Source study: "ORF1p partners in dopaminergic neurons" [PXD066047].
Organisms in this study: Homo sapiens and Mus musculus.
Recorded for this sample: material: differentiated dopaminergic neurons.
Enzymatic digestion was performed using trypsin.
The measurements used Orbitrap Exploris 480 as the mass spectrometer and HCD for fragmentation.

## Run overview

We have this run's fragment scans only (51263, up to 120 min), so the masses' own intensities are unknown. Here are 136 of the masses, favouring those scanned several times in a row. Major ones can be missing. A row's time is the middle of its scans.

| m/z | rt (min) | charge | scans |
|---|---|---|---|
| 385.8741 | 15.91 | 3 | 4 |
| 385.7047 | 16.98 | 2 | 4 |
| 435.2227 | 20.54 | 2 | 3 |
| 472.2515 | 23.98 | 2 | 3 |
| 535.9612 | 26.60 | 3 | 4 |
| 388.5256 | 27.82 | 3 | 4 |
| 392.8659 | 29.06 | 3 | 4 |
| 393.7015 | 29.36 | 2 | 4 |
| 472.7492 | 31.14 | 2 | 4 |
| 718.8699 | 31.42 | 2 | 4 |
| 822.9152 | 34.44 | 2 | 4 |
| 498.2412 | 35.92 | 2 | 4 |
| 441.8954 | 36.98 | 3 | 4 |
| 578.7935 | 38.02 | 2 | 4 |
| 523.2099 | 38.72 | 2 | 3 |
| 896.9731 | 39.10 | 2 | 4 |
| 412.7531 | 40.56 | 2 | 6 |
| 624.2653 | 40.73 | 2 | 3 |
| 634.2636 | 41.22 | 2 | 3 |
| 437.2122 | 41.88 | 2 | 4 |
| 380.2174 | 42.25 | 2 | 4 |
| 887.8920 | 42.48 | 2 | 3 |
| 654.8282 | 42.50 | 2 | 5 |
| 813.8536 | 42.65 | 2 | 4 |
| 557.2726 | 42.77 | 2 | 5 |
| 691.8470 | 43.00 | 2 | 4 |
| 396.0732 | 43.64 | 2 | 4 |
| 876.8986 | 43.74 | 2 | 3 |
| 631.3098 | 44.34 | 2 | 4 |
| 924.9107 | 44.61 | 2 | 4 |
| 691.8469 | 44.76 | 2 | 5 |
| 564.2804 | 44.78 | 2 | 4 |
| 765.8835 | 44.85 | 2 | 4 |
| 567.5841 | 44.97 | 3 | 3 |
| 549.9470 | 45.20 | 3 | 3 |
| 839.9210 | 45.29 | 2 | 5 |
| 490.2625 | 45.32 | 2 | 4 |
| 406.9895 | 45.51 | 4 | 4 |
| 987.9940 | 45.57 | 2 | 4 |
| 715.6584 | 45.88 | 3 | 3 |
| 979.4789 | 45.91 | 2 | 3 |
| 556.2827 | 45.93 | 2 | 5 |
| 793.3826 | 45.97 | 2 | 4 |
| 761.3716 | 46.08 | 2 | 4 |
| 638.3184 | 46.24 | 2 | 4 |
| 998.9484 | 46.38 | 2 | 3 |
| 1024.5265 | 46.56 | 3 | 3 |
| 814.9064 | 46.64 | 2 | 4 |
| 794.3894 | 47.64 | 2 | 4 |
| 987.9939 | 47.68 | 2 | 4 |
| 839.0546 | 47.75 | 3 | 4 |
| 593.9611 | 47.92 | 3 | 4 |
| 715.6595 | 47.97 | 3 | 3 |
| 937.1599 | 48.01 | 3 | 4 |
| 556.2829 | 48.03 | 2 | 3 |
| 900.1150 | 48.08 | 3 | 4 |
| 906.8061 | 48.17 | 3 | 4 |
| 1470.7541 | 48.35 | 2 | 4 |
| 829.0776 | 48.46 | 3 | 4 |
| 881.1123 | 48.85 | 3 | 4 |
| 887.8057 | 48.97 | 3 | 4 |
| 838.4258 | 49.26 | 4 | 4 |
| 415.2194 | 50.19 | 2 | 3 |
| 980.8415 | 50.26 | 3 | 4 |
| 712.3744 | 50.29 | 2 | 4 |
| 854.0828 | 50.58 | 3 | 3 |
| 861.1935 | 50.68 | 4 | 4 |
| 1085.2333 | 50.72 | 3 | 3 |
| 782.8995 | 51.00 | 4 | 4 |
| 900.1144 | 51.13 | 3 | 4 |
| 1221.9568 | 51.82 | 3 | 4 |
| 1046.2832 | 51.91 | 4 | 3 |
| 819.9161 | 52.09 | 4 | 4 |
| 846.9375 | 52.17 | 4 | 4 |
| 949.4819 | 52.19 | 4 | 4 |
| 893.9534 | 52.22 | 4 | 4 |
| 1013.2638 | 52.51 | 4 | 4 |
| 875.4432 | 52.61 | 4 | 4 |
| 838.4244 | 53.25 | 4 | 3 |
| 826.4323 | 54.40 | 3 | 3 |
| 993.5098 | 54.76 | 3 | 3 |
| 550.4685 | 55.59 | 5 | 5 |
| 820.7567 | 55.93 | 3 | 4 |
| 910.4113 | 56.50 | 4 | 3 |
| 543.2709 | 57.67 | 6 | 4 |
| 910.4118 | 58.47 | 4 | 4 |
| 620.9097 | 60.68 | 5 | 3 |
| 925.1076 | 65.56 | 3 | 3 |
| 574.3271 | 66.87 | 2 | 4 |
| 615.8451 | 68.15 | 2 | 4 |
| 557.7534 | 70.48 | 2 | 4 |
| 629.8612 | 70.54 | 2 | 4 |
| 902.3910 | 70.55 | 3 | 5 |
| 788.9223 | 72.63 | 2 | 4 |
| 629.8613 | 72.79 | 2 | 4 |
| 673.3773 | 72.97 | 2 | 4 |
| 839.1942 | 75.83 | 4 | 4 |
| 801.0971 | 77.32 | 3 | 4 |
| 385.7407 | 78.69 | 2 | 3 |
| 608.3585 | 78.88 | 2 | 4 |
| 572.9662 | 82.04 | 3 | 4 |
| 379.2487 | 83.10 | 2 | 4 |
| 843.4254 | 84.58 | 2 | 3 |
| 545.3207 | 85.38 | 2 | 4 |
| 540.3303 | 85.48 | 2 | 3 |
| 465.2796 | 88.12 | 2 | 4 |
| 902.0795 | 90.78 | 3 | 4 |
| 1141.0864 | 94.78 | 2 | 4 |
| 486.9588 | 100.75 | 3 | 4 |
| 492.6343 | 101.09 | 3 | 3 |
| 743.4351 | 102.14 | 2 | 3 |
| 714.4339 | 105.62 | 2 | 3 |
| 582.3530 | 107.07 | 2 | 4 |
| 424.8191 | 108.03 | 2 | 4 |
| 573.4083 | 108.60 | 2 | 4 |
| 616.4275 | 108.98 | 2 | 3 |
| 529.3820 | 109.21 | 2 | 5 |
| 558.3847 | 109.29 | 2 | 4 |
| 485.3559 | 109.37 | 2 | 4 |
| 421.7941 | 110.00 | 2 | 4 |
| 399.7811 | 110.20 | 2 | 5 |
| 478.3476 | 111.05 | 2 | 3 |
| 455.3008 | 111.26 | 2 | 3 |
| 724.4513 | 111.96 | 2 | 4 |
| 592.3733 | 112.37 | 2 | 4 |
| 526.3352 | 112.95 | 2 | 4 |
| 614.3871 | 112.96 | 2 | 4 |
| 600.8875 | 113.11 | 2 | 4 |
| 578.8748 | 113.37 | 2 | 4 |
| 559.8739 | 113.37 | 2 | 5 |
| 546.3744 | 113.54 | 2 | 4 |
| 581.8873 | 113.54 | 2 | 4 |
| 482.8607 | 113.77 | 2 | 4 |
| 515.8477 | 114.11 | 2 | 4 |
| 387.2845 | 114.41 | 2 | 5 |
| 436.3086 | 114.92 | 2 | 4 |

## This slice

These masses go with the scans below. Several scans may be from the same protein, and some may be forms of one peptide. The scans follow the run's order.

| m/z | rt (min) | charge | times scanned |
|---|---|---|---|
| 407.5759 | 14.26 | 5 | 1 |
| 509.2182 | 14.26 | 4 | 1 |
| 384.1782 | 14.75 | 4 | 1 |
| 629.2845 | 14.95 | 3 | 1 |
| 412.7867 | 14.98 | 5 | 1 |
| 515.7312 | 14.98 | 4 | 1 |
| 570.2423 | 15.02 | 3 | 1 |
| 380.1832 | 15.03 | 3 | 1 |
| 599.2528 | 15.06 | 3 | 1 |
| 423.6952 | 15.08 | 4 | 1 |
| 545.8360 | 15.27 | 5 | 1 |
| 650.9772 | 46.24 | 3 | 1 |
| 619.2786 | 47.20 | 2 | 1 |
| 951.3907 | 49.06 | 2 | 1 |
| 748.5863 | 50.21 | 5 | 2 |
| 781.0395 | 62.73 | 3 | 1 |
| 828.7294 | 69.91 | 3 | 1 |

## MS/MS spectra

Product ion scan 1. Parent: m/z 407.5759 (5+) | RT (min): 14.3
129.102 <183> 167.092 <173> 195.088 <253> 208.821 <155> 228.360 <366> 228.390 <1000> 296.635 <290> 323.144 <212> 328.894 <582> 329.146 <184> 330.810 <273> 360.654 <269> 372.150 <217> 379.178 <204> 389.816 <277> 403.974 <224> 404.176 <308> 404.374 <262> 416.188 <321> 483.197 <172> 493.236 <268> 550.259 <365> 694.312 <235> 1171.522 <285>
Ions assigned:
* 167.092 = a2
* 195.088 = b2
* 403.974 = p-18(5+)
* 404.176 = p-17(5+)
* 404.374 = p-17(5+) iso1
* 416.188 = y9(2+)
* 483.197 = b6
* 493.236 = y5
* 550.259 = y6
* 694.312 = y8
First choice: HGSGSGHSSSHGQHGSGSGRSS
Chance of being right: 90%
Protein: Hornerin (HRNR, Q86YZ3), a common contaminant

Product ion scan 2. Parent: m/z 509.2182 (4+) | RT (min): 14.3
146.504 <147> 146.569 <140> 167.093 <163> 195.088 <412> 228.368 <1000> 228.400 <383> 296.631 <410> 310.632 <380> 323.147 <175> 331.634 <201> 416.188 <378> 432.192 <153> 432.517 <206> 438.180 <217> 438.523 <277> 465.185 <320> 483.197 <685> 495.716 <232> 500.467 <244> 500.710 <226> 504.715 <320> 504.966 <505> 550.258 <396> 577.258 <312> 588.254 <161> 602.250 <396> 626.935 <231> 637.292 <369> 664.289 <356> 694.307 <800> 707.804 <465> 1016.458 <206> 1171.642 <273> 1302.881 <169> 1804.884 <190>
The same neutral mass as scan 1, in a different charge state and at about the same time. The peaks in common include that scan's b2, b6, y6, y8 and y9(2+).
Ions assigned:
* 167.093 = a2
* 195.088 = b2
* 310.632 = b7(2+)
* 323.147 = int. HGQ
* 416.188 = y9(2+)
* 465.185 = b6-18
* 483.197 = b6
* 500.710 = b11-18(2+)
* 504.715 = p-18(4+)
* 504.966 = p-17(4+)
* 550.258 = y6
* 577.258 = y12(2+)
* 602.250 = b13(2+)
* 637.292 = y7
* 664.289 = y14(2+)
* 694.307 = y8
* 707.804 = y15(2+)
* 1016.458 = y11
First choice: HGSGSGHSSSHGQHGSGSGRSS
Chance of being right: 90%
Protein: Hornerin (HRNR, Q86YZ3), a common contaminant

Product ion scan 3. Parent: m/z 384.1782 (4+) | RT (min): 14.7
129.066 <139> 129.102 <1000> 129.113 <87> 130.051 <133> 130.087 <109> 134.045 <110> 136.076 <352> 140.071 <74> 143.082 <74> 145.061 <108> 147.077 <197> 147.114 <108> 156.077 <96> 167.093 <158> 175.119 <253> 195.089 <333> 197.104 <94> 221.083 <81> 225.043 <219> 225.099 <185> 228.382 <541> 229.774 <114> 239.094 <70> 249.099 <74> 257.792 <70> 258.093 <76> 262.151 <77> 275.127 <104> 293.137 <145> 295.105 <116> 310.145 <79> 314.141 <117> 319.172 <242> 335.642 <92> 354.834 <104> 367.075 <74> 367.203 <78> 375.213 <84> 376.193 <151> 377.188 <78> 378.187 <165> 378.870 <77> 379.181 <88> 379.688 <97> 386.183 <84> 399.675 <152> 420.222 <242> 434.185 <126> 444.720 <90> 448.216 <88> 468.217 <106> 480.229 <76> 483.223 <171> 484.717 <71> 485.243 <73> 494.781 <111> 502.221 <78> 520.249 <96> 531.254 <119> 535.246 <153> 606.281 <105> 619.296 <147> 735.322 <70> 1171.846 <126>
Ions assigned:
* 129.113 = R immonium
* 167.093 = a2
* 175.119 = y1
* 195.089 = b2
* 262.151 = y2
* 314.141 = b3-18
* 319.172 = y3
* 335.642 = b7(2+)
* 399.675 = b8(2+)
* 420.222 = y4
* 434.185 = b9-18(2+)
* 484.717 = b10-18(2+)
* 531.254 = y5-17
First choice: HGHSGHGQSTQTGSR
Chance of being right: 99%
Protein: Filaggrin-2 (FLG2, Q5D862), a common contaminant

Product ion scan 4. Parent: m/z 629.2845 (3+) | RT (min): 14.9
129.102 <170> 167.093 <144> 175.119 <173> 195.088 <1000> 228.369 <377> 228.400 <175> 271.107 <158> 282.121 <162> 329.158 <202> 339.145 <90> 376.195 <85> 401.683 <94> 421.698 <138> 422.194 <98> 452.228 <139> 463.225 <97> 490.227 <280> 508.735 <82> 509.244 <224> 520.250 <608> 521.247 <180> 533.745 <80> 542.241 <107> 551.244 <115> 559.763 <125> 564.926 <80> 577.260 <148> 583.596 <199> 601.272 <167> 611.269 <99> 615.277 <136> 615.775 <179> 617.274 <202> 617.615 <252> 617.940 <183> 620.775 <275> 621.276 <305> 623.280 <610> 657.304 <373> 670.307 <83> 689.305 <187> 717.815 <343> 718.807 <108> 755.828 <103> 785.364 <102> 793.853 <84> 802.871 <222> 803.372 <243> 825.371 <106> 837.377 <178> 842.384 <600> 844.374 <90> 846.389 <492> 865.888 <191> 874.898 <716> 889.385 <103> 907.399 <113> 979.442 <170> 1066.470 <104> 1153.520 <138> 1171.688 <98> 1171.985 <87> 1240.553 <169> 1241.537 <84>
Ions assigned:
* 167.093 = a2
* 175.119 = y1
* 195.088 = b2
* 282.121 = b3
* 329.158 = y7(2+)
* 339.145 = b4
* 376.195 = y4
* 401.683 = b9-18(2+)
* 421.698 = y9(2+)
* 452.228 = b5
* 463.225 = y5
* 490.227 = y10(2+)
* 509.244 = b6
* 520.250 = y6
* 533.745 = y11(2+)
* 542.241 = b12-18(2+)
* 551.244 = b12(2+)
* 577.260 = y12(2+)
* 583.596 = y19(3+)
* 615.277 = b13(2+)
* 615.775 = b13(2+) iso1
* 620.775 = y13(2+)
* 621.276 = y13(2+) iso1
* 623.280 = p-18(3+)
* 657.304 = y7
* 689.305 = y14(2+)
* 717.815 = y15(2+)
* 755.828 = b16(2+)
* 785.364 = y8
* 793.853 = y17-18(2+)
* 802.871 = y17(2+)
* 803.372 = y17(2+) iso1
* 825.371 = y9-17
* 837.377 = y18-18(2+)
* 842.384 = y9
* 846.389 = y18(2+)
* 865.888 = y19-18(2+)
* 874.898 = y19(2+)
* 889.385 = b10-18
* 907.399 = b10
* 979.442 = y10
* 1066.470 = y11
* 1153.520 = y12
* 1240.553 = y13
First choice: HGSGLGHSSSHGQHGSGSGR
Chance of being right: 99%
Protein: Hornerin (HRNR, Q86YZ3), a common contaminant

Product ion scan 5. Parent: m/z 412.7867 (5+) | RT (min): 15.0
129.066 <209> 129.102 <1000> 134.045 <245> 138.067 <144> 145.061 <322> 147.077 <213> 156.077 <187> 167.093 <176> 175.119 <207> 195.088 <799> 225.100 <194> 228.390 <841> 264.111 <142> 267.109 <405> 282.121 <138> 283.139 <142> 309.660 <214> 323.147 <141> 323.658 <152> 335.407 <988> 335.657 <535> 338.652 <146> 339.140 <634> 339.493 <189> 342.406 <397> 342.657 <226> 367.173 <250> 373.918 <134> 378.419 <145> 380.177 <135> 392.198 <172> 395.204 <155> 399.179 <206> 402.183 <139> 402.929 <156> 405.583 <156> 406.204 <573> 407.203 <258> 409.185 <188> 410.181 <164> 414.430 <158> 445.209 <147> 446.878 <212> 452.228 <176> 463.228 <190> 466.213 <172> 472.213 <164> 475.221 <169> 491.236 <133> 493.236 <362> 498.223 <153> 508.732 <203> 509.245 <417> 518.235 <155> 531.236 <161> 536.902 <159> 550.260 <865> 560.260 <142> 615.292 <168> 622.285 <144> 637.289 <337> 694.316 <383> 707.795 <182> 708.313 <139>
Compared with scan 4, the neutral mass is about 174.07 Da heavier. The peaks in common include scan 4's b2, b3, b4, b5 and b6. Shifted by that mass, divided by the ion's charge: that scan's y4 to 550.260 (y6 here), y5 to 637.289 (y7 here), y6 to 694.316 (y8 here), y9(2+) to 508.732 (y11(2+) here), y13(2+) to 707.795 (y15(2+) here).
Ions assigned:
* 145.061 = int. GS
* 167.093 = a2
* 195.088 = b2
* 225.100 = int. HS
* 264.111 = b3-18
* 282.121 = b3
* 323.147 = int. HGQ
* 323.658 = b7(2+)
* 338.652 = y8-18(2+)
* 339.140 = b4
* 339.493 = y11(3+)
* 367.173 = b8(2+)
* 395.204 = int. LGHS
* 406.204 = y4
* 409.185 = p-18(5+)
* 410.181 = int. SHGQ
* 452.228 = b5
* 472.213 = y15(3+)
* 475.221 = b15(3+)
* 491.236 = b6-18
* 493.236 = y5
* 508.732 = y11(2+)
* 509.245 = b6
* 536.902 = y17(3+)
* 550.260 = y6
* 637.289 = y7
* 694.316 = y8
* 707.795 = y15(2+)
First choice: HGSGLGHSSSHGQHGSGSGRSS
Chance of being right: 99%
Protein: Hornerin (HRNR, Q86YZ3), a common contaminant

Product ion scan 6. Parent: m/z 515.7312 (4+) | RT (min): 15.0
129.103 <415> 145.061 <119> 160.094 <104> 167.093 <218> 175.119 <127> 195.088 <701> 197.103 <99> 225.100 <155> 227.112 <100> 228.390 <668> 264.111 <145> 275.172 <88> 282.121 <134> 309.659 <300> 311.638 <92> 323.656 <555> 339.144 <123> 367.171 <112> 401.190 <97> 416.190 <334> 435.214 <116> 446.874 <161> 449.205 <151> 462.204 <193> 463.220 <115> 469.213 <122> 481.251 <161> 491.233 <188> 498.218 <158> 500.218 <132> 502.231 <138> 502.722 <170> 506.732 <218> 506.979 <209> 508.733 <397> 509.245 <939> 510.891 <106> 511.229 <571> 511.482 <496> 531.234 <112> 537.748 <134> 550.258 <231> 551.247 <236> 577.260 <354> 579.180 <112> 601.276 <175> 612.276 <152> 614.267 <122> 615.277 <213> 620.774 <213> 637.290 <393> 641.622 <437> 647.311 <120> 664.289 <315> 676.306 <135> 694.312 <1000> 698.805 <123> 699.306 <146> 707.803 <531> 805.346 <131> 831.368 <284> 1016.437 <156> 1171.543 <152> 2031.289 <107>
The same neutral mass as scan 5, in a different charge state and at about the same time. Shared peaks include scan 5's b6, b7(2+), b8(2+), y6, y7, y8, y11(2+) and y15(2+).
Ions assigned:
* 145.061 = int. GS
* 167.093 = a2
* 195.088 = b2
* 197.103 = int. HS-28
* 225.100 = int. HS
* 264.111 = b3-18
* 282.121 = b3
* 323.656 = b7(2+)
* 339.144 = b4
* 367.171 = b8(2+)
* 416.190 = y9(2+)
* 481.251 = a6
* 491.233 = b6-18
* 500.218 = y11-17(2+)
* 508.733 = y11(2+)
* 509.245 = b6
* 511.229 = p-18(4+)
* 511.482 = p-17(4+)
* 550.258 = y6
* 551.247 = b12(2+)
* 577.260 = y12(2+)
* 615.277 = b13(2+)
* 620.774 = y13(2+)
* 637.290 = y7
* 641.622 = y21(3+)
* 664.289 = y14(2+)
* 676.306 = y8-18
* 694.312 = y8
* 698.805 = y15-18(2+)
* 699.306 = y15-17(2+)
* 707.803 = y15(2+)
* 831.368 = y9
* 1016.437 = y11
First choice: HGSGLGHSSSHGQHGSGSGRSS
Chance of being right: 99%
Protein: Hornerin (HRNR, Q86YZ3), a common contaminant

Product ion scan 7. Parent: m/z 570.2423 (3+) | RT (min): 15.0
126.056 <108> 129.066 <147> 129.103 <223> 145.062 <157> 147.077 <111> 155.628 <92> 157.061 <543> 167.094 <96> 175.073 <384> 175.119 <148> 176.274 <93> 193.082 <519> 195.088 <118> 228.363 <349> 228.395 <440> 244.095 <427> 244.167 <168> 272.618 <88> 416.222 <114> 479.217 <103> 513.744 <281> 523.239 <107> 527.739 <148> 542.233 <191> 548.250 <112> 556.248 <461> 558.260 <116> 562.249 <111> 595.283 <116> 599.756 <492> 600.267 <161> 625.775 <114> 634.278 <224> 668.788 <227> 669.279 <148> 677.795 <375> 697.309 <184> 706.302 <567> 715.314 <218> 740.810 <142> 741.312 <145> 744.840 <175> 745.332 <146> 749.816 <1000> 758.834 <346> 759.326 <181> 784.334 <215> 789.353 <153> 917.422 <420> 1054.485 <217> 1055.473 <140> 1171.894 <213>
Ions assigned:
* 145.062 = b2
* 167.094 = int. HG-28
* 175.073 = y2-18
* 193.082 = y2
* 195.088 = int. HG
* 527.739 = b10(2+)
* 556.248 = b11(2+)
* 599.756 = b12(2+)
* 634.278 = b13-18(2+)
* 677.795 = b14-18(2+)
* 706.302 = b15-18(2+)
* 715.314 = b15(2+)
* 749.816 = b16-18(2+)
* 758.834 = b16(2+)
* 789.353 = b8
* 917.422 = b9
* 1054.485 = b10
First choice: SGQSSRGEQHGSSSGSSS
Chance of being right: 90%
Protein: Hornerin (HRNR, Q86YZ3), a common contaminant

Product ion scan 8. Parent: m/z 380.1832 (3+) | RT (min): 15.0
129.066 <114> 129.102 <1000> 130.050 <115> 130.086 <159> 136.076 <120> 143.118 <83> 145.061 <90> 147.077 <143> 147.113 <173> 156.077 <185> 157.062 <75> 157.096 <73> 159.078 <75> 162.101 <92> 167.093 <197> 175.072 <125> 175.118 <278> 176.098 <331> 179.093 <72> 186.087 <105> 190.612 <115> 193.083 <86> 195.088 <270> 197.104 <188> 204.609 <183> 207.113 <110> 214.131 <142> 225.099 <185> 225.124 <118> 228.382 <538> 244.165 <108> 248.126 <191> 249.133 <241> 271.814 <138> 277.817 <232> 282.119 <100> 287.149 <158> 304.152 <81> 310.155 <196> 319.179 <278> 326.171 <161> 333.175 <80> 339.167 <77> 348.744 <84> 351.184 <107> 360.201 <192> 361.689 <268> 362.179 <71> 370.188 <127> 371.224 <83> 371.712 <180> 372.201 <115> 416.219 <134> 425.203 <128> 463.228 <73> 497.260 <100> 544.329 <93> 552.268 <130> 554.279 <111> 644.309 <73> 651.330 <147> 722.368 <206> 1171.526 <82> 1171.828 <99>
Ions assigned:
* 167.093 = b3-18(2+)
* 175.072 = y2-18
* 176.098 = b3(2+)
* 193.083 = y2
* 197.104 = b2-17
* 204.609 = b4(2+)
* 214.131 = b2
* 248.126 = b5(2+)
* 282.119 = int. HGS
* 333.175 = b7(2+)
* 351.184 = b3
* 361.689 = b8(2+)
* 552.268 = b6
* 644.309 = y7
* 722.368 = b8
First choice: GRHGSGLGHSSS
Chance of being right: 99%
Protein: Hornerin (HRNR, Q86YZ3), a common contaminant

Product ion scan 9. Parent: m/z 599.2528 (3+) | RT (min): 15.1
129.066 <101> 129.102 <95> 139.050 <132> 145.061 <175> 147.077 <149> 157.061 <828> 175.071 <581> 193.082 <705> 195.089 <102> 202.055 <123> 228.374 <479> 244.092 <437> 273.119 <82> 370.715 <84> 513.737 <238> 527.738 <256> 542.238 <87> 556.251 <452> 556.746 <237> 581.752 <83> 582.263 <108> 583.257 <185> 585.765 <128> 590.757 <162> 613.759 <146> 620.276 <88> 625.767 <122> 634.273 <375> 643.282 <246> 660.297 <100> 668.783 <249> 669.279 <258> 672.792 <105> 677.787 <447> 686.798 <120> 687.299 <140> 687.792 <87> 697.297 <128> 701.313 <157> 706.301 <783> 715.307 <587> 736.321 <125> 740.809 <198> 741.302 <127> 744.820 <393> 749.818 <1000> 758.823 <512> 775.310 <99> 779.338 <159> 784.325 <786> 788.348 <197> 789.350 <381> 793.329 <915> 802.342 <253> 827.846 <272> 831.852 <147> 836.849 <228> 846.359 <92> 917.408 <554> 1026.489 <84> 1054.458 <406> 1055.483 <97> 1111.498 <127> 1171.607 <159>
Against scan 7, this peptide measures about 87.03 Da heavier. The peaks in common include scan 7's b2, b8, b9, b10(2+), b11(2+), b15(2+), b16(2+) and y2. Shifted by that mass, divided by the ion's charge: scan 7's b12(2+) to 643.282 (b13(2+) here).
Ions assigned:
* 145.061 = b2
* 175.071 = y2-18
* 193.082 = y2
* 195.089 = int. HG
* 273.119 = b3
* 527.738 = b10(2+)
* 556.251 = b11(2+)
* 590.757 = b12-18(2+)
* 634.273 = b13-18(2+)
* 643.282 = b13(2+)
* 677.787 = b14-18(2+)
* 686.798 = b14(2+)
* 687.299 = b14(2+) iso1
* 706.301 = b15-18(2+)
* 715.307 = b15(2+)
* 749.818 = b16-18(2+)
* 758.823 = b16(2+)
* 789.350 = b8
* 793.329 = b17-18(2+)
* 802.342 = b17(2+)
* 836.849 = b18-18(2+)
* 917.408 = b9
* 1054.458 = b10
* 1111.498 = b11
First choice: SGQSSRGEQHGSSSGSSSS
Chance of being right: 99%
Protein: Hornerin (HRNR, Q86YZ3), a common contaminant

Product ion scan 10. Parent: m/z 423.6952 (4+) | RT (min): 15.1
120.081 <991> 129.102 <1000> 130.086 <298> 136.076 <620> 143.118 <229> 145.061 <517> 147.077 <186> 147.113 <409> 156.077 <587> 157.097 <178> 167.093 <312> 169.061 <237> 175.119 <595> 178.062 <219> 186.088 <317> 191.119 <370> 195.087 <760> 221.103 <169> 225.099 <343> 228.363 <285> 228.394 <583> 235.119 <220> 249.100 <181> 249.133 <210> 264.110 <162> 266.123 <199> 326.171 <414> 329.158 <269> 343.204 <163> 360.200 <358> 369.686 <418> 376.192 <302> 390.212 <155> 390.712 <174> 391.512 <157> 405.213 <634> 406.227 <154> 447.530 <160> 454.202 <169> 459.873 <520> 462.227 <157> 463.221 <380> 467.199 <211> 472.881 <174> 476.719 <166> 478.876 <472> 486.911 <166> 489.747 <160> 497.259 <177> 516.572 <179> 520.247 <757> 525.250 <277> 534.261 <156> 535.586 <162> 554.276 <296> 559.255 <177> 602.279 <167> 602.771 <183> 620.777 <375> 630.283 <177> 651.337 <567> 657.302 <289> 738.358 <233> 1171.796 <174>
Against scan 4, the neutral mass is about 194.08 Da lighter. Recurring here: that scan's y1, y4, y5, y6, y7, y7(2+) and y13(2+). Moved by the same mass, divided by the ion's charge: scan 4's b4 to 145.061 (b2 here), b12(2+) to 454.202 (b10(2+) here).
Ions assigned:
* 145.061 = b2
* 175.119 = y1
* 329.158 = y7(2+)
* 376.192 = y4
* 391.512 = b12(3+)
* 454.202 = b10(2+)
* 459.873 = y14(3+)
* 463.221 = y5
* 478.876 = y15(3+)
* 516.572 = y16(3+)
* 520.247 = y6
* 535.586 = y17(3+)
* 620.777 = y13(2+)
* 657.302 = y7
First choice: SGLGHSSSHGQHGSGSGR
Chance of being right: 99%
Protein: Hornerin (HRNR, Q86YZ3), a common contaminant

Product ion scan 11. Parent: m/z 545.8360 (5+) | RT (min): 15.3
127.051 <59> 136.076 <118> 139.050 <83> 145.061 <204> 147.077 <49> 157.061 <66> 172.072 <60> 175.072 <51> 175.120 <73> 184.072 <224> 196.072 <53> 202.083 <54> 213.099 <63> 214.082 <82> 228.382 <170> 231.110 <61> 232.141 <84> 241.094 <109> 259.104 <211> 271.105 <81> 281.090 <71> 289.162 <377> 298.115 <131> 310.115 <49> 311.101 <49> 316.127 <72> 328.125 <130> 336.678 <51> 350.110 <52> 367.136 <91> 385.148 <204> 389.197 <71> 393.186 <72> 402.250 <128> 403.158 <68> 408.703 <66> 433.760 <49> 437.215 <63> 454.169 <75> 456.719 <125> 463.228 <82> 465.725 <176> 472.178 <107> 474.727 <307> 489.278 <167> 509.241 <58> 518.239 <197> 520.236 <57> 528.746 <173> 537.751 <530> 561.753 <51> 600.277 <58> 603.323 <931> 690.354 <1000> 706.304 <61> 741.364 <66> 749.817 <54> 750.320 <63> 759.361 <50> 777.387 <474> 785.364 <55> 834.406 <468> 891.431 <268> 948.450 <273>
Ions assigned:
* 127.051 = b2-18
* 136.076 = Y immonium
* 145.061 = b2
* 175.120 = y1
* 393.186 = y8(2+)
* 463.228 = y5
* 474.727 = y9(2+)
* 518.239 = y10(2+)
* 561.753 = y11(2+)
* 600.277 = y6
* 706.304 = b15-18(2+)
* 749.817 = b16-18(2+)
* 750.320 = b16-17(2+)
* 785.364 = y8
First choice: SGQSSRGEQHGSSSGSSSSYGQHGSGSR
Chance of being right: 90%
Protein: Hornerin (HRNR, Q86YZ3), a common contaminant

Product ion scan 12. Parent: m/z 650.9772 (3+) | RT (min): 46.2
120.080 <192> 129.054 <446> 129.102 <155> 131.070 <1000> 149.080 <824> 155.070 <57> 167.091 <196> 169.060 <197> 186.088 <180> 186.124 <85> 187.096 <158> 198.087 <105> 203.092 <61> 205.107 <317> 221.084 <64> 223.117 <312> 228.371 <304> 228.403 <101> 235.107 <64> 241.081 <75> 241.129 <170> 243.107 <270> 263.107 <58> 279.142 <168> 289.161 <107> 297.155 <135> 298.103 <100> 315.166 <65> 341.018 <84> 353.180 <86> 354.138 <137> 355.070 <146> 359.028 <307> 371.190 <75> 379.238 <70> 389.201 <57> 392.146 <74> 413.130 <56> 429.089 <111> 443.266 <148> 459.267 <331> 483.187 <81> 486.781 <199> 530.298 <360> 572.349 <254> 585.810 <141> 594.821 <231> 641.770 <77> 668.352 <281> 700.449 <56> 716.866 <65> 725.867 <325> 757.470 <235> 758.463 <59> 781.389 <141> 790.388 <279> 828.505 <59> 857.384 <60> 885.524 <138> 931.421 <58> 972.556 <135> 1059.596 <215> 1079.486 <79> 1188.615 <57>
Ions assigned:
* 120.080 = F immonium
* 169.060 = b2-18
* 186.088 = int. GAG
* 243.107 = int. GGQ
* 289.161 = y3
* 354.138 = b4-18
* 379.238 = y8(2+)
* 392.146 = int. EDF
* 443.266 = y10(2+)
* 459.267 = y5
* 483.187 = b5-18
* 486.781 = y11(2+)
* 530.298 = y12(2+)
* 572.349 = y6
* 585.810 = y13-18(2+)
* 594.821 = y13(2+)
* 668.352 = y14(2+)
* 700.449 = y7
* 716.866 = y15-18(2+)
* 725.867 = y15(2+)
* 757.470 = y8
* 781.389 = y16-18(2+)
* 790.388 = y16(2+)
* 828.505 = y9
* 885.524 = y10
* 972.556 = y11
* 1059.596 = y12
* 1188.615 = y13
First choice: EGGQEDFESSGAGKIGLGGR
Chance of being right: 99%
Protein: Keratin, type I cytoskeletal 9 (KRT9, P35527) (or a close relative), a common contaminant

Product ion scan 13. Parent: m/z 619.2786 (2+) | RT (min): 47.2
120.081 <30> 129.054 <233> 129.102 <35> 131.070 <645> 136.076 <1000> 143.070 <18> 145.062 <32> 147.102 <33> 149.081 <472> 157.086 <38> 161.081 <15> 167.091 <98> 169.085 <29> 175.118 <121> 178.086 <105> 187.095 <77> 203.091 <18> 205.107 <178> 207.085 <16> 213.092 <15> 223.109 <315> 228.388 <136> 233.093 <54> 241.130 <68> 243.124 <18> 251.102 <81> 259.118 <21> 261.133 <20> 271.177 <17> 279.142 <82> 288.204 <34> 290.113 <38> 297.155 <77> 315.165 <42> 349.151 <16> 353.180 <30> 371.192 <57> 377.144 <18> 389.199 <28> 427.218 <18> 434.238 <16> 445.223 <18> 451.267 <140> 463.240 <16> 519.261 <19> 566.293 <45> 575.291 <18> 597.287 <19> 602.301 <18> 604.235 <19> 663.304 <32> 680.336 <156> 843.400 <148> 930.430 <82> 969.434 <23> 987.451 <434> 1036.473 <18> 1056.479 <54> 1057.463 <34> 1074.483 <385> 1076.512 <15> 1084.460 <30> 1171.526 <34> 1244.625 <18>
Ions assigned:
* 136.076 = Y immonium
* 145.062 = int. SG
* 175.118 = y1
* 223.109 = a2
* 233.093 = b2-18
* 251.102 = b2
* 271.177 = y2-17
* 288.204 = y2
* 290.113 = b3-18
* 377.144 = b4-18
* 434.238 = y3-17
* 451.267 = y3
* 566.293 = y4
* 663.304 = y5-17
* 680.336 = y5
* 843.400 = y6
* 930.430 = y7
* 969.434 = y8-18
* 987.451 = y8
* 1056.479 = y9-18
* 1057.463 = y9-17
* 1074.483 = y9
First choice: YSGSYNDYLR
Chance of being right: 99%
Protein: RNA-binding protein 14 (RBM14, Q96PK6)

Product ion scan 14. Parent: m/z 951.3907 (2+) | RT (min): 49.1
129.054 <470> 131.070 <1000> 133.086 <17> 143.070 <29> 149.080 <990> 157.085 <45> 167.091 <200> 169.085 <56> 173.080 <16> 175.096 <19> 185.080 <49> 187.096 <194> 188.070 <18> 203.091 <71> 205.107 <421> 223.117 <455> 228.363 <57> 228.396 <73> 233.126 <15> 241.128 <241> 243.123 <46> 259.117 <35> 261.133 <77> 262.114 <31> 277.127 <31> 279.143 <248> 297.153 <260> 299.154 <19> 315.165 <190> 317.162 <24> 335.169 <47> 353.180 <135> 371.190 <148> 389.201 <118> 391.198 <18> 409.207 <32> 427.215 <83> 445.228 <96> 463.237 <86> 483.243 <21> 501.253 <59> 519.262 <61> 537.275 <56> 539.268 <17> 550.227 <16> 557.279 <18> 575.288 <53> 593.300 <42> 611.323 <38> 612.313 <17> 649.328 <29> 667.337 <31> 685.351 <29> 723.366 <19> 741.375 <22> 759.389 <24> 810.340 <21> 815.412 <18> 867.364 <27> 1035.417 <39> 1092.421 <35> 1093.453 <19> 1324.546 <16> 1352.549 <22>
Ions assigned:
* 167.091 = a2
* 262.114 = y2
* 550.227 = y6
* 810.340 = y8
* 867.364 = y9
* 1035.417 = b11
* 1092.421 = b12
* 1324.546 = a14
* 1352.549 = b14
First choice: HGSGSGQSSSYGPYGSGSGW
Chance of being right: 40%
Protein: Hornerin (HRNR, Q86YZ3), a common contaminant, if the peptide is right

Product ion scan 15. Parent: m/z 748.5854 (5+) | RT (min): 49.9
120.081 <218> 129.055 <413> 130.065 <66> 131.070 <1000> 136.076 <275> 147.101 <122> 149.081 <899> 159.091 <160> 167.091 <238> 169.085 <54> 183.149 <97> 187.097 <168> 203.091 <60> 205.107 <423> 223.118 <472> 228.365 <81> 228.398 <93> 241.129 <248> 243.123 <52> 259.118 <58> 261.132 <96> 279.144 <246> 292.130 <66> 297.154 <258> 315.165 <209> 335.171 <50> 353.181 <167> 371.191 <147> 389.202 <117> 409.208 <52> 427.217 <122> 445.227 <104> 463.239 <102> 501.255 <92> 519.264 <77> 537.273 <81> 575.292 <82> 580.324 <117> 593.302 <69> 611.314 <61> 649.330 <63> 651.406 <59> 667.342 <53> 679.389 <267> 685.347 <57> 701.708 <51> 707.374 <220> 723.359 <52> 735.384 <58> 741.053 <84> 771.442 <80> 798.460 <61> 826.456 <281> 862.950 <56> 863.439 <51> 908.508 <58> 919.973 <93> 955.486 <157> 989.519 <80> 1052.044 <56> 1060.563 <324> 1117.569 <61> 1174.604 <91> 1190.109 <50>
Ions assigned: none
First choice: none found

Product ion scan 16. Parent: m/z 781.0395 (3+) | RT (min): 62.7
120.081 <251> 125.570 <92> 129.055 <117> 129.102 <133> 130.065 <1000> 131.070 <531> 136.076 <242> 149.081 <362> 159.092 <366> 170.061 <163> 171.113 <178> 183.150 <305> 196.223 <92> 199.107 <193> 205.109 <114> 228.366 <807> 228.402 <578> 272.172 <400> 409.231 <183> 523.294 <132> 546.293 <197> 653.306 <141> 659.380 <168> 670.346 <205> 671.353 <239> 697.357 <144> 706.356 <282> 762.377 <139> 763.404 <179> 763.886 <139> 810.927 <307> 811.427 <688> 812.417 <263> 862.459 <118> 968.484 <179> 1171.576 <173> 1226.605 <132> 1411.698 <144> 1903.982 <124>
Ions assigned:
* 272.172 = y2
* 409.231 = y3
First choice: AGAPAGAGGHSN[Deamidated]HRHHAHHAHPR
Chance of being right: 60%
Protein: E3 ubiquitin-protein ligase TRIM71 (TRIM71, Q2Q1W2), if the peptide is right

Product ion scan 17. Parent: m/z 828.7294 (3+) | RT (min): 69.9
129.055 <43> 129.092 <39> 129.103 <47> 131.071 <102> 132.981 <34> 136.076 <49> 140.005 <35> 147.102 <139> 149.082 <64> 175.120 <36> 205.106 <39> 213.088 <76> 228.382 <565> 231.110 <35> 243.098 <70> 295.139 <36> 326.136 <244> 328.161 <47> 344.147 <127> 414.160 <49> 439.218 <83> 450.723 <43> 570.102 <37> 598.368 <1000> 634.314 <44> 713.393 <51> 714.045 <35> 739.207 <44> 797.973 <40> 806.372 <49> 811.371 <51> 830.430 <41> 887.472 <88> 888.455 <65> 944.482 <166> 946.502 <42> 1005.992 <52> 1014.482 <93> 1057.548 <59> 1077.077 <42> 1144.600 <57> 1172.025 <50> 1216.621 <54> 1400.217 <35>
Ions assigned:
* 175.120 = y1
* 243.098 = b2
* 326.136 = b3-18
* 344.147 = b3
* 414.160 = int. PGSGD
* 439.218 = b4-18
* 634.314 = y6
* 887.472 = y9
* 944.482 = y10
* 1005.992 = y23-17(2+)
* 1014.482 = y23(2+)
* 1057.548 = y11
* 1144.600 = y12
First choice: [Acetyl]-AETLPGSGDSGPGTASLGPGVAETGTR
Chance of being right: 90%
Protein: Scaffold attachment factor B2 (SAFB2, Q14151)

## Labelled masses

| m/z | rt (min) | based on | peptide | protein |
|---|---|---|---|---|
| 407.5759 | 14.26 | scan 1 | HGSGSGHSSSHGQHGSGSGRSS | HRNR, a contaminant |
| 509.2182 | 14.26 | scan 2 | HGSGSGHSSSHGQHGSGSGRSS | HRNR, a contaminant |
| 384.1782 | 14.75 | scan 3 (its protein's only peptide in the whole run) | HGHSGHGQSTQTGSR | FLG2, a contaminant (rests on one peptide) |
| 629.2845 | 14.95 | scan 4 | HGSGLGHSSSHGQHGSGSGR | HRNR, a contaminant |
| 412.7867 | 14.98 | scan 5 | HGSGLGHSSSHGQHGSGSGRSS | HRNR, a contaminant |
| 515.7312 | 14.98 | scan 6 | HGSGLGHSSSHGQHGSGSGRSS | HRNR, a contaminant |
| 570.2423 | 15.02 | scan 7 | SGQSSRGEQHGSSSGSSS | HRNR, a contaminant |
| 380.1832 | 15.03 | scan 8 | GRHGSGLGHSSS | HRNR, a contaminant |
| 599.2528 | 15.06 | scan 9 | SGQSSRGEQHGSSSGSSSS | HRNR, a contaminant |
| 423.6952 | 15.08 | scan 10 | SGLGHSSSHGQHGSGSGR | HRNR, a contaminant |
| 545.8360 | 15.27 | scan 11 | SGQSSRGEQHGSSSGSSSSYGQHGSGSR | HRNR, a contaminant |
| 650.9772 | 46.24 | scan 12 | EGGQEDFESSGAGKIGLGGR | KRT9 (or a close relative), a contaminant |
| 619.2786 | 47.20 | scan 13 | YSGSYNDYLR | RBM14 |
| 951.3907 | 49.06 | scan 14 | HGSGSGQSSSYGPYGSGSGW (only a guess) | HRNR, a contaminant, if the peptide is right |
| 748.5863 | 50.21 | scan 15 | unlabelled | - |
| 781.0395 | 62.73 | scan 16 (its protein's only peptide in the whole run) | AGAPAGAGGHSN[Deamidated]HRHHAHHAHPR (uncertain) | TRIM71, if the peptide is right (rests on one peptide) |
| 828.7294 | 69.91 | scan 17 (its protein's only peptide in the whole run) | [Acetyl]-AETLPGSGDSGPGTASLGPGVAETGTR | SAFB2 (rests on one peptide) |

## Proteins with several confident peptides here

- Scans 1, 2, 4, 5, 6, 7, 8, 9, 10 and 11: 8 peptides of Hornerin (HRNR, Q86YZ3), a common contaminant. These scans cover residues 1246-1269, 1904-1931 and 2188-2209 of its 2850 residues. Scan 14 may belong here too.